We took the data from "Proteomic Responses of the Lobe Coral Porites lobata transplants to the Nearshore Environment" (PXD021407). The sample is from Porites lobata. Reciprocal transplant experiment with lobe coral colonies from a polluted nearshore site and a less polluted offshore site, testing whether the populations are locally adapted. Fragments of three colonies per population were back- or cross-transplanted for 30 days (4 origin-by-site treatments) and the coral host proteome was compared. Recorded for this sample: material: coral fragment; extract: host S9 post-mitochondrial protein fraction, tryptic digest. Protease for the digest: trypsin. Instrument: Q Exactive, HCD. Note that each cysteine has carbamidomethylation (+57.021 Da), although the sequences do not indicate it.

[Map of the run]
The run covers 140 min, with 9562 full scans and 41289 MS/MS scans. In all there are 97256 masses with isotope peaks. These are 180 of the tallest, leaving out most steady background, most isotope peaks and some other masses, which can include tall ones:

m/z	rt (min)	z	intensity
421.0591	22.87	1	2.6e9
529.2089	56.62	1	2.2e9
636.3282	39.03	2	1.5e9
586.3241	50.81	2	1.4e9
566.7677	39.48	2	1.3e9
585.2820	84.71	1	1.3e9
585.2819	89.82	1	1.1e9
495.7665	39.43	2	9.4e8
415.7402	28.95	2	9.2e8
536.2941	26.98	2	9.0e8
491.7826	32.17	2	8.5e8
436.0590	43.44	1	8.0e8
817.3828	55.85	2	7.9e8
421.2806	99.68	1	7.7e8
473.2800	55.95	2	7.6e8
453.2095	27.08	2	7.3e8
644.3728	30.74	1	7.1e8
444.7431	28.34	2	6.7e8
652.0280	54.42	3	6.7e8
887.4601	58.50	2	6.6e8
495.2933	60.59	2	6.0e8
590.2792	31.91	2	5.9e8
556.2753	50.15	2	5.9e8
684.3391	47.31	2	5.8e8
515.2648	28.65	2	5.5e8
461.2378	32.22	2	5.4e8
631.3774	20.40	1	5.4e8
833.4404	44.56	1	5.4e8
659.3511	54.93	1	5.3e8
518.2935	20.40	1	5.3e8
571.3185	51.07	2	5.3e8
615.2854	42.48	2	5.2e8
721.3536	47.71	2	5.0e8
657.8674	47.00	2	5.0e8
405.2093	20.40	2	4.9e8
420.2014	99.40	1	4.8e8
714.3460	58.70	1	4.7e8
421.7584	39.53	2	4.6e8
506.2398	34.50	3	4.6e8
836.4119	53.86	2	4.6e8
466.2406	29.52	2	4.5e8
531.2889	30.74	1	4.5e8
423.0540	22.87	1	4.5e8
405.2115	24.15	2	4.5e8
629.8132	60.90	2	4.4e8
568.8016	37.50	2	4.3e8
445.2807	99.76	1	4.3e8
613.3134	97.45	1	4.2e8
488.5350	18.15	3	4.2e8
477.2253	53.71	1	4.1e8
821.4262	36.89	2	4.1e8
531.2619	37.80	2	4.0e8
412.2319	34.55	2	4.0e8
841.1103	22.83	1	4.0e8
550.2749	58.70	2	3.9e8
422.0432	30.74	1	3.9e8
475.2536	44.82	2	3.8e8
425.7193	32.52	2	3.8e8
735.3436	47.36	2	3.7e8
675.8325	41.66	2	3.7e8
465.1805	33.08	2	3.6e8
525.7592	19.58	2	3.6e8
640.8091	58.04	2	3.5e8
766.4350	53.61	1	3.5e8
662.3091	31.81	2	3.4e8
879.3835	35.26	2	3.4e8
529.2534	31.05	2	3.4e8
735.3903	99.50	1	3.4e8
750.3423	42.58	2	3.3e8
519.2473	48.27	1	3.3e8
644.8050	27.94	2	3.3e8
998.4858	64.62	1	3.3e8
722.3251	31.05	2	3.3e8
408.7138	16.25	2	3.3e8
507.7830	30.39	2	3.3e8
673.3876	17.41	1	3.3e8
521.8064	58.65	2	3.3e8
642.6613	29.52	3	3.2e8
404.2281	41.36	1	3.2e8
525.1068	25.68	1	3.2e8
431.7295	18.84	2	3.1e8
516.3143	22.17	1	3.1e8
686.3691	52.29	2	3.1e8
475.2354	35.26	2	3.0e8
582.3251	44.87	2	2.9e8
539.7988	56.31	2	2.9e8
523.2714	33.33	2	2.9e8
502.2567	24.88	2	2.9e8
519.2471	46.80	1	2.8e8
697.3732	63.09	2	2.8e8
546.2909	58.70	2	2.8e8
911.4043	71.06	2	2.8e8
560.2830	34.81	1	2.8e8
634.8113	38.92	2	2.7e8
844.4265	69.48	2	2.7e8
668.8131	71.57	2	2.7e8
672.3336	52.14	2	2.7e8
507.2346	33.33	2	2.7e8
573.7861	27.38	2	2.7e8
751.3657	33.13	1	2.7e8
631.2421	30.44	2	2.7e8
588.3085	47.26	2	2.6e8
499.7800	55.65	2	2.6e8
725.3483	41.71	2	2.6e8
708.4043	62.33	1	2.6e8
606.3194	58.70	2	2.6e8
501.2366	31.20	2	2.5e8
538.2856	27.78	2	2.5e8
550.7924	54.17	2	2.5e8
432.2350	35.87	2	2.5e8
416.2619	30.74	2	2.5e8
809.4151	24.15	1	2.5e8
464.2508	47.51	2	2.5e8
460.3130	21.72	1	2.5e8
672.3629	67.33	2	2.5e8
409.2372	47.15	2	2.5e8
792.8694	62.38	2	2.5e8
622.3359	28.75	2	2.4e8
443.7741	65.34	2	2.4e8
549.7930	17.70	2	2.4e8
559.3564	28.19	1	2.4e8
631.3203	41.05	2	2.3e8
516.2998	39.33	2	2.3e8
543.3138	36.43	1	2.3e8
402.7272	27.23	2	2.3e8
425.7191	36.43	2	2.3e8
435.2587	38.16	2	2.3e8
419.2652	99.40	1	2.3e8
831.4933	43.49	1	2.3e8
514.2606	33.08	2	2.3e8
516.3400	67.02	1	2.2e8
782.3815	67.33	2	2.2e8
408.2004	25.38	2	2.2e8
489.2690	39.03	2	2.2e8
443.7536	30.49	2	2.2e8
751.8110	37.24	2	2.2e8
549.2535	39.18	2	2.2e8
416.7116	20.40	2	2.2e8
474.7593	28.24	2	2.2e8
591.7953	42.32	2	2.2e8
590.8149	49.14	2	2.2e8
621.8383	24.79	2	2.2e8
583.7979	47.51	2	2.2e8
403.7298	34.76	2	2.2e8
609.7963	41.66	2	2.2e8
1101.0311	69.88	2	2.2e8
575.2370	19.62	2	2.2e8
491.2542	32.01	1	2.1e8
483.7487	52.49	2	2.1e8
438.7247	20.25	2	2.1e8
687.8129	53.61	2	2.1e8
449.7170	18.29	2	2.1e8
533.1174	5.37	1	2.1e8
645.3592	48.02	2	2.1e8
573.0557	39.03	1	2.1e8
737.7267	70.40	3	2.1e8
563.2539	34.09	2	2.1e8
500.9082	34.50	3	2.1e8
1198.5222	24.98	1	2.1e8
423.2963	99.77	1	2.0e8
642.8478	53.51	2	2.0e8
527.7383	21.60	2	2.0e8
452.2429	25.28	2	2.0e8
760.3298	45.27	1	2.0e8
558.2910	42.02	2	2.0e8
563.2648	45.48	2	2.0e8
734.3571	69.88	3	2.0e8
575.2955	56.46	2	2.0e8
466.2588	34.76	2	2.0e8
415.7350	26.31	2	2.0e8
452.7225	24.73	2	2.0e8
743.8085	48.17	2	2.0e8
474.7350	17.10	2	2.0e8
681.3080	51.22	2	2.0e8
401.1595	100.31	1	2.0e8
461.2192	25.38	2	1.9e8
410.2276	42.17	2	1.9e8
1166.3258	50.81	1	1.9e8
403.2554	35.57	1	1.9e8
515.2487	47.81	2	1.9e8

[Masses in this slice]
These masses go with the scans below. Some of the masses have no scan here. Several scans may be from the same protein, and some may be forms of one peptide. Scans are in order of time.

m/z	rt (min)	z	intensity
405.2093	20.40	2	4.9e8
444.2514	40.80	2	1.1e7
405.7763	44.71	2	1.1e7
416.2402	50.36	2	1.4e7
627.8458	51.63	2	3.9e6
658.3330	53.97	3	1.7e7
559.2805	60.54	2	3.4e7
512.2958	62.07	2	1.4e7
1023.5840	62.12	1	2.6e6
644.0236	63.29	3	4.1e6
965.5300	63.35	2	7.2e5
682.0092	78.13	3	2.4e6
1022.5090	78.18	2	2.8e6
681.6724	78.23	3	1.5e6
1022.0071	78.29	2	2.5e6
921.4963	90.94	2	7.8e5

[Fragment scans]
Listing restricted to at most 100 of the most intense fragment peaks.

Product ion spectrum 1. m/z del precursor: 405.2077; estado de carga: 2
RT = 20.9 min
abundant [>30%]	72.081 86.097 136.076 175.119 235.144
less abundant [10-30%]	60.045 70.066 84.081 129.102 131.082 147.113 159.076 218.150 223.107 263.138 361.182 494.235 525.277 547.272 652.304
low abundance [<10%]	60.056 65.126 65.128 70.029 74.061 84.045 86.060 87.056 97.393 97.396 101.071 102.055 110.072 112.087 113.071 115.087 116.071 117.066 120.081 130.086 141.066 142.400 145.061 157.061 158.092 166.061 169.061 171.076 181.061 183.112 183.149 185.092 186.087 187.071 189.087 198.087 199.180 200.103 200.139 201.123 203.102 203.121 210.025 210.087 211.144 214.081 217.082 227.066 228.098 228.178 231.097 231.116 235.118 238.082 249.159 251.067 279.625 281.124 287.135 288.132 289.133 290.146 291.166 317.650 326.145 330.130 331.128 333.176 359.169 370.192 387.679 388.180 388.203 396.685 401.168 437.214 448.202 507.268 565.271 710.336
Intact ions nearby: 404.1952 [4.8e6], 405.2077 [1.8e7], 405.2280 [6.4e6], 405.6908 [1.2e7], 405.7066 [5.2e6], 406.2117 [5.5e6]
Assigned peaks:
ion	m/z
y1	147.113
y2	218.150
y3	333.176
y4	448.202
y5	547.272
y6	710.336
b2	263.138
y1-18	129.102
y1-17	130.086
y2-18	200.139
y2-17	201.123
a2	235.144
int. VDD	330.130
int. VDDA	401.168
imm V	72.081
imm K-17	84.081
imm Y	136.076
Peptide matches:
1) VYVDDAK, 95%

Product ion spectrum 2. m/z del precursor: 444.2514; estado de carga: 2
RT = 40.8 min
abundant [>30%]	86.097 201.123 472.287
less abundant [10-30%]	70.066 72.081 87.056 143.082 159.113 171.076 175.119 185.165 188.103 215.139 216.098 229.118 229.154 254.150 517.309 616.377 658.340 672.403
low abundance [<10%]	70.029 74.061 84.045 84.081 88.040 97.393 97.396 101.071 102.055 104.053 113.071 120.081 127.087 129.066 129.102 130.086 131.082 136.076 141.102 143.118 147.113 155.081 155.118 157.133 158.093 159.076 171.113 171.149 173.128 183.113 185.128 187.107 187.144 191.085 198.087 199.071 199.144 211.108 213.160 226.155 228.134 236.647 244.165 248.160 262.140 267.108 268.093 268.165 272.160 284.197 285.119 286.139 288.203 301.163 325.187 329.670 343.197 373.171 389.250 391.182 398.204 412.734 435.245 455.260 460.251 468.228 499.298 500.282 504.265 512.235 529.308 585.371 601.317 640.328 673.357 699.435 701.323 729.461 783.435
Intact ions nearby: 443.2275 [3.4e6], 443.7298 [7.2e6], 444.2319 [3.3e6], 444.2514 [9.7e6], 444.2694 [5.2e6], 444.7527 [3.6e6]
Assigned peaks:
ion	m/z
y1	175.119
y2	288.203
y4	472.287
y4(2+)	236.647
y5	585.371
y6	672.403
b2	216.098
y1-17	158.093
y4-17	455.260
y4-17(2+)	228.134
b2-18	198.087
b2-17	199.071
b3-18	285.119
b4-18	398.204
a1	87.056
a2	188.103
p-18(2+)	435.245
imm P	70.066
imm T	74.061
imm L/I	86.097
Peptide matches:
1) NTSLPSLR, 75%
Looks chimeric with: DLGPLEDK, charge 2, m/z 443.73; its peaks: y1 147.113, b2 229.118, y2 262.140, b3 286.139, y3 391.182, y4 504.265, y5 601.317, y6 658.340

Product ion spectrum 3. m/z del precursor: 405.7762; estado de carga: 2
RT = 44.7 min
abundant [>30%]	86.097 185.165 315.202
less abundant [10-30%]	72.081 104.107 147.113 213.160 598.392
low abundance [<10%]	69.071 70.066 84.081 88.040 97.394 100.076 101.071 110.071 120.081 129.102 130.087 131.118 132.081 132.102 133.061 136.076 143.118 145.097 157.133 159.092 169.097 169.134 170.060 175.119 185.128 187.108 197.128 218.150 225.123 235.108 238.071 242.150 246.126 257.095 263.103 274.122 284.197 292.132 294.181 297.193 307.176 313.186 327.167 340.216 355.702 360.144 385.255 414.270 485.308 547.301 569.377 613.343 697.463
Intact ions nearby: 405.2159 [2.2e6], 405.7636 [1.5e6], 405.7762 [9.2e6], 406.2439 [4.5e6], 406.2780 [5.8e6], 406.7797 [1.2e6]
Assigned peaks:
ion	m/z
y1	147.113
y2	218.150
y3	315.202
y4	414.270
y5	485.308
y6	598.392
y7	697.463
b2	213.160
y1-18	129.102
y1-17	130.087
y3-18	297.193
a2	185.165
int. LA-28	157.133
int. PA	169.097
int. VP-28	169.134
int. LA	185.128
int. VP	197.128
int. VLA	284.197
imm P	70.066
imm V	72.081
imm K-17	84.081
imm L/I	86.097
Peptide matches:
1) IVLAVPAK, 99%

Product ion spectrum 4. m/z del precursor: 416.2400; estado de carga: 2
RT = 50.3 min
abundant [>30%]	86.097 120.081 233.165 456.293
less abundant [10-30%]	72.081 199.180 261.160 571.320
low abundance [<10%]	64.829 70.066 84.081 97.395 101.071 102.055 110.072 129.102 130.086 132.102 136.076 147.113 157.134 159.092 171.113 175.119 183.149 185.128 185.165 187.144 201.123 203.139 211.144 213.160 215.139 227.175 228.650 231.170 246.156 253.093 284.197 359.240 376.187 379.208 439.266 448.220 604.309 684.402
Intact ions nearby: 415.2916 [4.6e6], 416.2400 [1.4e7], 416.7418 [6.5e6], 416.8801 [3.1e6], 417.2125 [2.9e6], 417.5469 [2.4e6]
Assigned peaks:
ion	m/z
y1	175.119
y2	246.156
y3	359.240
y4	456.293
y4(2+)	228.650
y5	571.320
y6	684.402
b2	261.160
b3	376.187
y4-17	439.266
a2	233.165
int. IA-28	157.134
int. PI-28	183.149
int. IA	185.128
int. PI	211.144
imm P	70.066
imm L/I	86.097
imm F	120.081
Peptide matches:
1) FLDPIAR, 90%

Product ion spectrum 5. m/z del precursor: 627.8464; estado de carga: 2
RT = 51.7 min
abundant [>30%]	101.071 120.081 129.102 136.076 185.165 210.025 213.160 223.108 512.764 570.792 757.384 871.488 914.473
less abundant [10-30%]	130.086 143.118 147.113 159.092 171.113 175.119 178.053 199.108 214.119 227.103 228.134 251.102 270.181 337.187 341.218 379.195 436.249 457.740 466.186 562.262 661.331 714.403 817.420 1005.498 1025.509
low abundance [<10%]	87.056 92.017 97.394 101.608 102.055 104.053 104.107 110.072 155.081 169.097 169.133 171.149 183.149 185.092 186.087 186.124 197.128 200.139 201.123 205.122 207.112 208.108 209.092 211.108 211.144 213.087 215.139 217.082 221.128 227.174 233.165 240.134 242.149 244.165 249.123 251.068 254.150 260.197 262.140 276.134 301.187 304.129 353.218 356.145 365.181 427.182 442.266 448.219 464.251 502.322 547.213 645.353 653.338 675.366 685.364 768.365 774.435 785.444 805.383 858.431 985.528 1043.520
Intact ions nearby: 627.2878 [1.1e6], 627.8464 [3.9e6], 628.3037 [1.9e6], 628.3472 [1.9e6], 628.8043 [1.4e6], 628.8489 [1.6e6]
Assigned peaks:
ion	m/z
y1	147.113
y2	262.140
y3	448.219
y4	562.262
y5	661.331
y7	817.420
y8	914.473
y8(2+)	457.740
b2	213.160
b3	341.218
y1-18	129.102
y1-17	130.086
y9-17	1025.509
y9-18(2+)	512.764
a2	185.165
int. PGV	254.150
int. PGVV	353.218
int. PGVVNW	653.338
imm N	87.056
imm Q	101.071
imm W	159.092
Peptide matches:
1) IVQPGVVNWDK, 99%

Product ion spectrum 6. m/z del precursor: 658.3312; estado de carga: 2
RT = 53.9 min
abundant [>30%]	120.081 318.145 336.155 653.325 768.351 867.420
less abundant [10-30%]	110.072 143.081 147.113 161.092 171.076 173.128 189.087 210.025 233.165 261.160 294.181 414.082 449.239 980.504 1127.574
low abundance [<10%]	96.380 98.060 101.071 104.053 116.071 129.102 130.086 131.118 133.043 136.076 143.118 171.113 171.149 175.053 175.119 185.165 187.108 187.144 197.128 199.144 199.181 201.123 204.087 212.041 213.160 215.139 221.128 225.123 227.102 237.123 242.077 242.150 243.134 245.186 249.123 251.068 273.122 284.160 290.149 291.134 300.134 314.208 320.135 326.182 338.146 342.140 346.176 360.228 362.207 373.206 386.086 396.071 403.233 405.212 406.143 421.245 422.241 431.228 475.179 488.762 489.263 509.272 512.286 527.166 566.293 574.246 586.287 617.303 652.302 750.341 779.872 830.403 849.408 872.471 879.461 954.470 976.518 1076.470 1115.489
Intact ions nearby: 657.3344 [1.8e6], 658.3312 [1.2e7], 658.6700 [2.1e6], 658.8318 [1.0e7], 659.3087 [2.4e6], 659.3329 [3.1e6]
Assigned peaks:
ion	m/z
y1	147.113
y2	294.181
y3	422.241
y4	509.272
y5	566.293
y6	653.325
y7	768.351
y8	867.420
y9	980.504
y10	1127.574
b2	189.087
b3	336.155
b4	449.239
y1-18	129.102
y1-17	130.086
y3-17	405.212
y7-18	750.341
y8-18	849.408
b2-18	171.076
b3-18	318.145
b4-18	431.228
a2	161.092
a4	421.245
int. LV-28	185.165
int. LV	213.160
int. TF-28	221.128
int. FL-28	233.165
int. TF	249.123
int. FL	261.160
int. FLV	360.228
int. TFL	362.207
imm Q	101.071
imm F	120.081
Peptide matches:
1) STFLVDSGSQFK, 99%

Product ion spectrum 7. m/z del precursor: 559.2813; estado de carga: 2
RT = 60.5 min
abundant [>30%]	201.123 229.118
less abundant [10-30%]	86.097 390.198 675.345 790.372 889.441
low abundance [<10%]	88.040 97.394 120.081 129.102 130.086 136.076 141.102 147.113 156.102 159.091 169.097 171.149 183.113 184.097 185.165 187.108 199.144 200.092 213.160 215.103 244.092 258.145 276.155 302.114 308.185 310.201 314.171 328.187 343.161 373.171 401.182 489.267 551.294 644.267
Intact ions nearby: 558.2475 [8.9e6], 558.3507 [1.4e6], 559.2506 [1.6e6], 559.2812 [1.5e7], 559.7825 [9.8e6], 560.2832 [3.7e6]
Assigned peaks:
ion	m/z
y1	147.113
y2	276.155
y3	390.198
y4	489.267
y5	675.345
y6	790.372
y7	889.441
b2	229.118
b3	328.187
y1-18	129.102
y1-17	130.086
y2-18	258.145
y3-17	373.171
a1	88.040
a2	201.123
int. IV-28	185.165
int. VD-28	187.108
int. IV	213.160
int. VD	215.103
int. NE	244.092
int. DW	302.114
int. VNE	343.161
int. VDW	401.182
imm L/I	86.097
imm W	159.091
Peptide matches:
1) DIVDWVNEK, 99%

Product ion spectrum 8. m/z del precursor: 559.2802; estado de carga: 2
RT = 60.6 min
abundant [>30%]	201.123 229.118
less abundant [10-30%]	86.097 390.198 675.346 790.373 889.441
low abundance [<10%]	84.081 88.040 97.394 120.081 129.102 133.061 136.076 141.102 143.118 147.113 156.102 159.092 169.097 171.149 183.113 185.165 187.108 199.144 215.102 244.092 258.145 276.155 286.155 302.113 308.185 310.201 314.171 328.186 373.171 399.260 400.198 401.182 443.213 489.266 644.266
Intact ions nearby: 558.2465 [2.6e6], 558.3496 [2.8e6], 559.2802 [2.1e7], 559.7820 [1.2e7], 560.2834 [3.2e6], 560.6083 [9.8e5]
Same precursor as scan 7 and at about the same time. Shared peaks include that scan's b3, y1, y2, y3, y4, y5, y6 and y7.
Assigned peaks:
ion	m/z
y1	147.113
y2	276.155
y3	390.198
y4	489.266
y5	675.346
y6	790.373
y7	889.441
b2	229.118
b3	328.186
b4	443.213
y1-18	129.102
y2-18	258.145
y3-17	373.171
a1	88.040
a2	201.123
int. VD-28	187.108
int. VD	215.102
int. NE	244.092
int. WV	286.155
int. DW	302.113
int. WVN	400.198
int. VDW	401.182
imm K-17	84.081
imm L/I	86.097
imm W	159.092
Peptide matches:
1) DIVDWVNEK, 99%

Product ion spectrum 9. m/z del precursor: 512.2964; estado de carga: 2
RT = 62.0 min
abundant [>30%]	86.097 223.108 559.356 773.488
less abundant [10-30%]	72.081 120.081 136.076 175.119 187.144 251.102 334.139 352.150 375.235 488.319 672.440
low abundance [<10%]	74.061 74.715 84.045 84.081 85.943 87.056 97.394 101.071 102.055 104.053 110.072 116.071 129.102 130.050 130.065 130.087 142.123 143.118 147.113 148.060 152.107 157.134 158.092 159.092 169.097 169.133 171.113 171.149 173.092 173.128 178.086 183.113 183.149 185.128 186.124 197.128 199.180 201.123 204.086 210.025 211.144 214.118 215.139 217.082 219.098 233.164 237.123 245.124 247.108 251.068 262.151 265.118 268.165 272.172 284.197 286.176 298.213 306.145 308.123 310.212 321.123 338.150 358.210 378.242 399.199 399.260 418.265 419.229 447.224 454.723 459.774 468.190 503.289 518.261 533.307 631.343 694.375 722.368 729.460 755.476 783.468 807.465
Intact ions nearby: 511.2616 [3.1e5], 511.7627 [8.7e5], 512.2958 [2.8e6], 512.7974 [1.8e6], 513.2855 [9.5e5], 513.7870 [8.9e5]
Assigned peaks:
ion	m/z
y1	175.119
y2	262.151
y3	375.235
y4	488.319
y5	559.356
y6	672.440
y7	773.488
b2	251.102
b3	352.150
y1-17	158.092
y2-17	245.124
y3-17	358.210
y7-18	755.476
y7-18(2+)	378.242
y8-18(2+)	459.774
b3-18	334.139
b4-18	447.224
b5-18	518.261
b6-18	631.343
a2	223.108
p-18(2+)	503.289
int. LA-28	157.134
int. LS-28	173.128
int. LS-18	183.113
int. LA	185.128
int. TL-28	187.144
int. TL-18	197.128
int. LS	201.123
int. TL	215.139
int. YT-28	237.123
int. YT-18	247.108
int. YT	265.118
int. TLA-18	268.165
int. TLA	286.176
int. LAL	298.213
int. TLAL	399.260
imm T	74.061
imm L/I	86.097
imm Y	136.076
Peptide matches:
1) SYTLALLSR, 99%

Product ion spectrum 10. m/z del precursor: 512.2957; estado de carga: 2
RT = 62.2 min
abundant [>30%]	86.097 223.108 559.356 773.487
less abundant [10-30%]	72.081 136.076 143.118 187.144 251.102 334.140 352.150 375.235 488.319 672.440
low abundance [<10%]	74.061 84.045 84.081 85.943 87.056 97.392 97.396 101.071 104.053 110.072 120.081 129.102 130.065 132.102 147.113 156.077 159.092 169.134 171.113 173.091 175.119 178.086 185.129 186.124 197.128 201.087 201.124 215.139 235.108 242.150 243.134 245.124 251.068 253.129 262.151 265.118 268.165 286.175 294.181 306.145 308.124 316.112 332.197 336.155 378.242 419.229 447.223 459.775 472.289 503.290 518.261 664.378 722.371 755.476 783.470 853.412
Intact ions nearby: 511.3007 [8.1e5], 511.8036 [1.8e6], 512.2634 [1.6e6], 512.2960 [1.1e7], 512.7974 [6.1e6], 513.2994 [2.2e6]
Same precursor as scan 9 and at about the same time. Shared peaks include scan 9's b3, y1, y2, y3, y4, y5, y6 and y7.
Assigned peaks:
ion	m/z
y1	175.119
y2	262.151
y3	375.235
y4	488.319
y5	559.356
y6	672.440
y7	773.487
b2	251.102
b3	352.150
y2-17	245.124
y7-18	755.476
y7-18(2+)	378.242
y8-18(2+)	459.775
b3-18	334.140
b4-18	447.223
b5-18	518.261
a2	223.108
p-18(2+)	503.290
int. LA	185.129
int. TL-28	187.144
int. TL-18	197.128
int. LS	201.124
int. TL	215.139
int. YT	265.118
int. TLA-18	268.165
int. TLA	286.175
imm T	74.061
imm L/I	86.097
imm Y	136.076
Peptide matches:
1) SYTLALLSR, 99%

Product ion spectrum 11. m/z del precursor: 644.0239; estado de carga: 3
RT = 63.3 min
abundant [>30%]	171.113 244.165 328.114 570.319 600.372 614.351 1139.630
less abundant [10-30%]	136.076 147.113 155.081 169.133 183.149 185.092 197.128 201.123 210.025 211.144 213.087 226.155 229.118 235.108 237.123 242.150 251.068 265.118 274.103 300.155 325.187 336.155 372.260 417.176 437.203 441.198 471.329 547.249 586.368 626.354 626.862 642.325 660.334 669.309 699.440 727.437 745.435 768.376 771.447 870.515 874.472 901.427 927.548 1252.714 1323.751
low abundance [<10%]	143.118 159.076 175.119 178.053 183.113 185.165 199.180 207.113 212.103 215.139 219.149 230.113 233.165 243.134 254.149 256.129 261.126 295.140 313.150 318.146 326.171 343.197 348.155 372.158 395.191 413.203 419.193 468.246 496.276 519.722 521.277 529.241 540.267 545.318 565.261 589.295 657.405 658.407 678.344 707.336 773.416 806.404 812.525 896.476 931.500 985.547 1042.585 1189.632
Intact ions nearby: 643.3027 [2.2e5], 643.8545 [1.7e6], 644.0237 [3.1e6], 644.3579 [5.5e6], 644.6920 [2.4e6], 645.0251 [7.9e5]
Assigned peaks:
ion	m/z
y1	147.113
y2	244.165
y3	372.260
y4	471.329
y5	600.372
y6	699.440
y7	812.525
y8	927.548
y9	1042.585
y10	1139.630
y10(2+)	570.319
y11	1252.714
y11(2+)	626.862
y12	1323.751
b2	171.113
b3	242.150
b4	343.197
b7	678.344
y2-18	226.155
b4-18	325.187
b6-18	589.295
b7-18	660.334
b8-18	773.416
a2	143.118
int. GAT-18	212.103
int. GAT	230.113
int. TYA-18	318.146
int. LPD	326.171
int. PDD	328.114
int. TYA	336.155
int. ATTY	437.203
int. LPDD	441.198
int. PDDLV	540.267
int. PDDLVE	669.309
imm Y	136.076
Peptide matches:
1) IGATTYALPDDLVEVKPK, 99%

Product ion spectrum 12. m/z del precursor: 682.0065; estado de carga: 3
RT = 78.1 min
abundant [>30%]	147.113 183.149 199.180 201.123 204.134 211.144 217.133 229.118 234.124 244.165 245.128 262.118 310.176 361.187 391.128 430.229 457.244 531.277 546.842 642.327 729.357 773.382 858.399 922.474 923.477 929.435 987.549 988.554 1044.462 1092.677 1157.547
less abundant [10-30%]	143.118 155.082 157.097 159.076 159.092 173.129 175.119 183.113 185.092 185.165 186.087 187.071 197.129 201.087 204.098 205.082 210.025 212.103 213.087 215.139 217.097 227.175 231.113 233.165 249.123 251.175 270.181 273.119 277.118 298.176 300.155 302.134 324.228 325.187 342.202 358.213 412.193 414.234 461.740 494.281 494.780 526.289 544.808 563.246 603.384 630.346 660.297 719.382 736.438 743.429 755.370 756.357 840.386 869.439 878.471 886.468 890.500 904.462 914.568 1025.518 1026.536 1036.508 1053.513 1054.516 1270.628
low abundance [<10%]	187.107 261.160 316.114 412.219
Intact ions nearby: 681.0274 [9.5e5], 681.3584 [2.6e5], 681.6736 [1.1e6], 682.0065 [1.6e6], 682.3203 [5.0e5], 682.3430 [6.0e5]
Assigned peaks:
ion	m/z
y1	147.113
y2	310.176
y3	457.244
y5	642.327
y6	729.357
y7	858.399
y8	929.435
y9	1044.462
y10	1157.547
y11	1270.628
b2	262.118
b3	361.187
b5	563.246
b6	660.297
b7	773.382
b8	886.468
y7-18	840.386
b7-18	755.370
b7-17	756.357
b8-17	869.439
a2	234.124
int. SGQ	273.119
int. SPI	298.176
int. IDA	300.155
int. VDS	302.134
int. DAE	316.114
int. PII	324.228
int. IID	342.202
Peptide matches:
1) NFVDSPIIIDAESGQFYK as its M+1 isotope, 99%

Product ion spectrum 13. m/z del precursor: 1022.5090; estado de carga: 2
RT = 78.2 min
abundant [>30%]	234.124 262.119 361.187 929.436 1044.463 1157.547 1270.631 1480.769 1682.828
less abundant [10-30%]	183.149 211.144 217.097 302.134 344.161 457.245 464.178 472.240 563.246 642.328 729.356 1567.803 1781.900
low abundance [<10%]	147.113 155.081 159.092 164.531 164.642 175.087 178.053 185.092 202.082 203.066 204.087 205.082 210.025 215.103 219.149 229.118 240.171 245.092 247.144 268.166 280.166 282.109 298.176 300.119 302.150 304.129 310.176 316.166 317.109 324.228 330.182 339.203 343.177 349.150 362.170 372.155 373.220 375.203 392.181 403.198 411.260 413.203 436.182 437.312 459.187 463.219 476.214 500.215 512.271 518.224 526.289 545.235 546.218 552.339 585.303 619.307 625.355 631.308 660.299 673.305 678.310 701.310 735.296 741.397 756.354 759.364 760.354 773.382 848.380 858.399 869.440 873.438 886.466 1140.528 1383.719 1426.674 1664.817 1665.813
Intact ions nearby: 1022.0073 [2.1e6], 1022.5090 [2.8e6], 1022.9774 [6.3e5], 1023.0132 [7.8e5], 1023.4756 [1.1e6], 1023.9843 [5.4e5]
Assigned peaks:
ion	m/z
y1	147.113
y2	310.176
y3	457.245
y4	585.303
y5	642.328
y6	729.356
y7	858.399
y8	929.436
y9	1044.463
y10	1157.547
y11	1270.631
y12	1383.719
y13	1480.769
y14	1567.803
y15	1682.828
y16	1781.900
b2	262.119
b3	361.187
b4	476.214
b5	563.246
b6	660.299
b7	773.382
b8	886.466
y10-17	1140.528
y15-18	1664.817
y15-17	1665.813
b2-17	245.092
b3-18	343.177
b3-17	344.161
b4-17	459.187
b5-18	545.235
b5-17	546.218
b7-17	756.354
b8-17	869.440
a2	234.124
int. PI-28	183.149
int. SP	185.092
int. DS	203.066
int. PI	211.144
int. VD	215.103
int. FV-28	219.149
int. ID	229.118
int. FV	247.144
int. SPI-18	280.166
int. DSP-18	282.109
int. SPI	298.176
int. DSP	300.119
int. VDS	302.134
int. PII	324.228
int. FVD	362.170
int. SPII	411.260
int. DSPI	413.203
int. PIII	437.312
int. PIIID	552.339
Peptide matches:
1) NFVDSPIIIDAESGQFYK as its M+1 isotope, 99%

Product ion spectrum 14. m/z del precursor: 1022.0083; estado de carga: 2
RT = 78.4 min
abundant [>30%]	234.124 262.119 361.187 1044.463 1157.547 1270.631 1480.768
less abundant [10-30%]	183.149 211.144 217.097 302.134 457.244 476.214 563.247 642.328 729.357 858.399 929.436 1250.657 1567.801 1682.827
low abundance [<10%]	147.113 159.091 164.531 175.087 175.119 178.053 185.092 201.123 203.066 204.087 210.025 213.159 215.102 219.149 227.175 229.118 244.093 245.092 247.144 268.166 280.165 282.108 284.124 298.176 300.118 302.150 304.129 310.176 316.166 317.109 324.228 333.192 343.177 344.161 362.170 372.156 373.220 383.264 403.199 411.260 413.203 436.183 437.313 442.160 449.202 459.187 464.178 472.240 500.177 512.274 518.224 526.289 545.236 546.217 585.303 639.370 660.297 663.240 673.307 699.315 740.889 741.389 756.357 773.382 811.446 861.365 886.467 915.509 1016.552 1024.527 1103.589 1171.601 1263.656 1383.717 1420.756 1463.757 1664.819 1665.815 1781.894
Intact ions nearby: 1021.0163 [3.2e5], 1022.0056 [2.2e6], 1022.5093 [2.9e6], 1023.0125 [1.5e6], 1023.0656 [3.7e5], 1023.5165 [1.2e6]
Assigned peaks:
ion	m/z
y1	147.113
y2	310.176
y3	457.244
y4	585.303
y5	642.328
y6	729.357
y7	858.399
y8	929.436
y9	1044.463
y10	1157.547
y11	1270.631
y12	1383.717
y13	1480.768
y13(2+)	740.889
y14	1567.801
y15	1682.827
y16	1781.894
b2	262.119
b3	361.187
b4	476.214
b5	563.247
b6	660.297
b7	773.382
b8	886.467
y15-18	1664.819
b2-17	245.092
b3-18	343.177
b3-17	344.161
b4-17	459.187
b5-18	545.236
b5-17	546.217
b7-17	756.357
a2	234.124
a3	333.192
int. PI-28	183.149
int. SP	185.092
int. ID-28	201.123
int. DS	203.066
int. PI	211.144
int. VD	215.102
int. FV-28	219.149
int. II	227.175
int. ID	229.118
int. FV	247.144
int. SPI-18	280.165
int. DSP-18	282.108
int. VDS-18	284.124
int. SPI	298.176
int. DSP	300.118
int. VDS	302.134
int. PII	324.228
int. FVD	362.170
int. SPII	411.260
int. DSPI	413.203
int. PIII	437.313
int. FVDS	449.202
y13(2+)+i	741.389
y15-18+i	1665.815
Peptide matches:
1) NFVDSPIIIDAESGQFYK, 99%

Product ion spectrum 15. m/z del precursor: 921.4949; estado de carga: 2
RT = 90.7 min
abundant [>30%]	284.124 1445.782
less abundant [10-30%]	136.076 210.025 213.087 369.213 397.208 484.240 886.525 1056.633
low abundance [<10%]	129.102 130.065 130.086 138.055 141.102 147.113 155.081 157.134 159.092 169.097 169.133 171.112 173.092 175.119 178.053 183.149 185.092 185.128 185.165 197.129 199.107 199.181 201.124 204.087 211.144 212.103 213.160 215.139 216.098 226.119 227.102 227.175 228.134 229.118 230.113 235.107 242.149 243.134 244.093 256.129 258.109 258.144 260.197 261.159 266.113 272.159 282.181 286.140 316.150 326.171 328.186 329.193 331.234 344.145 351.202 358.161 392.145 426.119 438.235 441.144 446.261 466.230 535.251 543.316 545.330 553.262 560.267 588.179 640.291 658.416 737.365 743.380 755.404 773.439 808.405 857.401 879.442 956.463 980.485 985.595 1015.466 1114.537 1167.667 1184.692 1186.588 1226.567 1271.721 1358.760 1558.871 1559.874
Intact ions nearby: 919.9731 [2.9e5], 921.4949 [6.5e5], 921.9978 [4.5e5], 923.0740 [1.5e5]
Assigned peaks:
ion	m/z
y1	147.113
y2	260.197
y3	331.234
y4	446.261
y5	545.330
y6	658.416
y7	773.439
y8	886.525
y9	985.595
y10	1056.633
y11	1184.692
y12	1271.721
y13	1358.760
y14	1445.782
y15	1558.871
b2	213.087
b3	284.124
b4	397.208
b5	484.240
b9	857.401
b10	956.463
y1-18	129.102
y1-17	130.086
y11-17	1167.667
b3-18	266.113
b5-18	466.230
b6-18	553.262
b7-18	640.291
a2	185.092
a3	256.129
a4	369.213
int. PA-28	141.102
int. AI-28	157.134
int. PA	169.097
int. AV	171.112
int. AI	185.128
int. VL-28	185.165
int. IS	201.124
int. VL	213.160
int. SQ	216.098
int. LD	229.118
int. AIS	272.159
int. PAI	282.181
int. VDA	286.140
int. VLD	328.186
y15+i	1559.874
Peptide matches:
1) DPAISSSQAVLDLVDAIK, 99%

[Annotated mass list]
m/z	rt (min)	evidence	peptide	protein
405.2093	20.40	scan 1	VYVDDAK	Uncharacterized protein (A0ABN8QF91)
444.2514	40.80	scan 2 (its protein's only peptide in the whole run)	NTSLPSLR (uncertain)	4a-hydroxytetrahydrobiopterin dehydratase (A0ABN8NYK7), if the peptide is right (rests on one peptide)
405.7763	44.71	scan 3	IVLAVPAK	Uncharacterized protein (A0ABN8QF91)
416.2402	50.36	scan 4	FLDPIAR	Uncharacterized protein (A0ABN8QF91)
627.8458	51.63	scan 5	IVQPGVVNWDK	Plastin-3 (A0ABN8N8U2)
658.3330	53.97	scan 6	STFLVDSGSQFK	Uncharacterized protein (A0ABN8QF91)
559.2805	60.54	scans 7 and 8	DIVDWVNEK	Plastin-3 (A0ABN8N8U2)
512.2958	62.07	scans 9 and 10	SYTLALLSR	Plastin-3 (A0ABN8N8U2)
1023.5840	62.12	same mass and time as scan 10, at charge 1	SYTLALLSR	Plastin-3 (A0ABN8N8U2)
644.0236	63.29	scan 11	IGATTYALPDDLVEVKPK	Plastin-3 (A0ABN8N8U2)
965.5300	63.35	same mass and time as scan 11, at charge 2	IGATTYALPDDLVEVKPK	Plastin-3 (A0ABN8N8U2)
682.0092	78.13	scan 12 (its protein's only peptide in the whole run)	NFVDSPIIIDAESGQFYK as its M+1 isotope	Glucosylceramidase (A0ABN8MUC2) (rests on one peptide)
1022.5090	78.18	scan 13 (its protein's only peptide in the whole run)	NFVDSPIIIDAESGQFYK as its M+1 isotope	Glucosylceramidase (A0ABN8MUC2) (rests on one peptide)
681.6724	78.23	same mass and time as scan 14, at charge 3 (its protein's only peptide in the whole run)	NFVDSPIIIDAESGQFYK	Glucosylceramidase (A0ABN8MUC2) (rests on one peptide)
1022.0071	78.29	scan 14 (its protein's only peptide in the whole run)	NFVDSPIIIDAESGQFYK	Glucosylceramidase (A0ABN8MUC2) (rests on one peptide)
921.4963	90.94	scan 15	DPAISSSQAVLDLVDAIK	Plastin-3 (A0ABN8N8U2)

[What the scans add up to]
- Scans 1, 3, 4 and 6: 4 peptides of Uncharacterized protein (PLOB_00004333, A0ABN8QF91). These scans cover residues 266-272, 432-443, 489-495 and 563-570 of its 676 residues.
- Scans 5, 7, 8, 9, 10, 11 and 15: 5 peptides of Plastin-3 (PLOB_00006418, A0ABN8N8U2). These scans cover residues 981-991, 1050-1058, 1070-1078, 1093-1110 and 1142-1159 of its 1176 residues.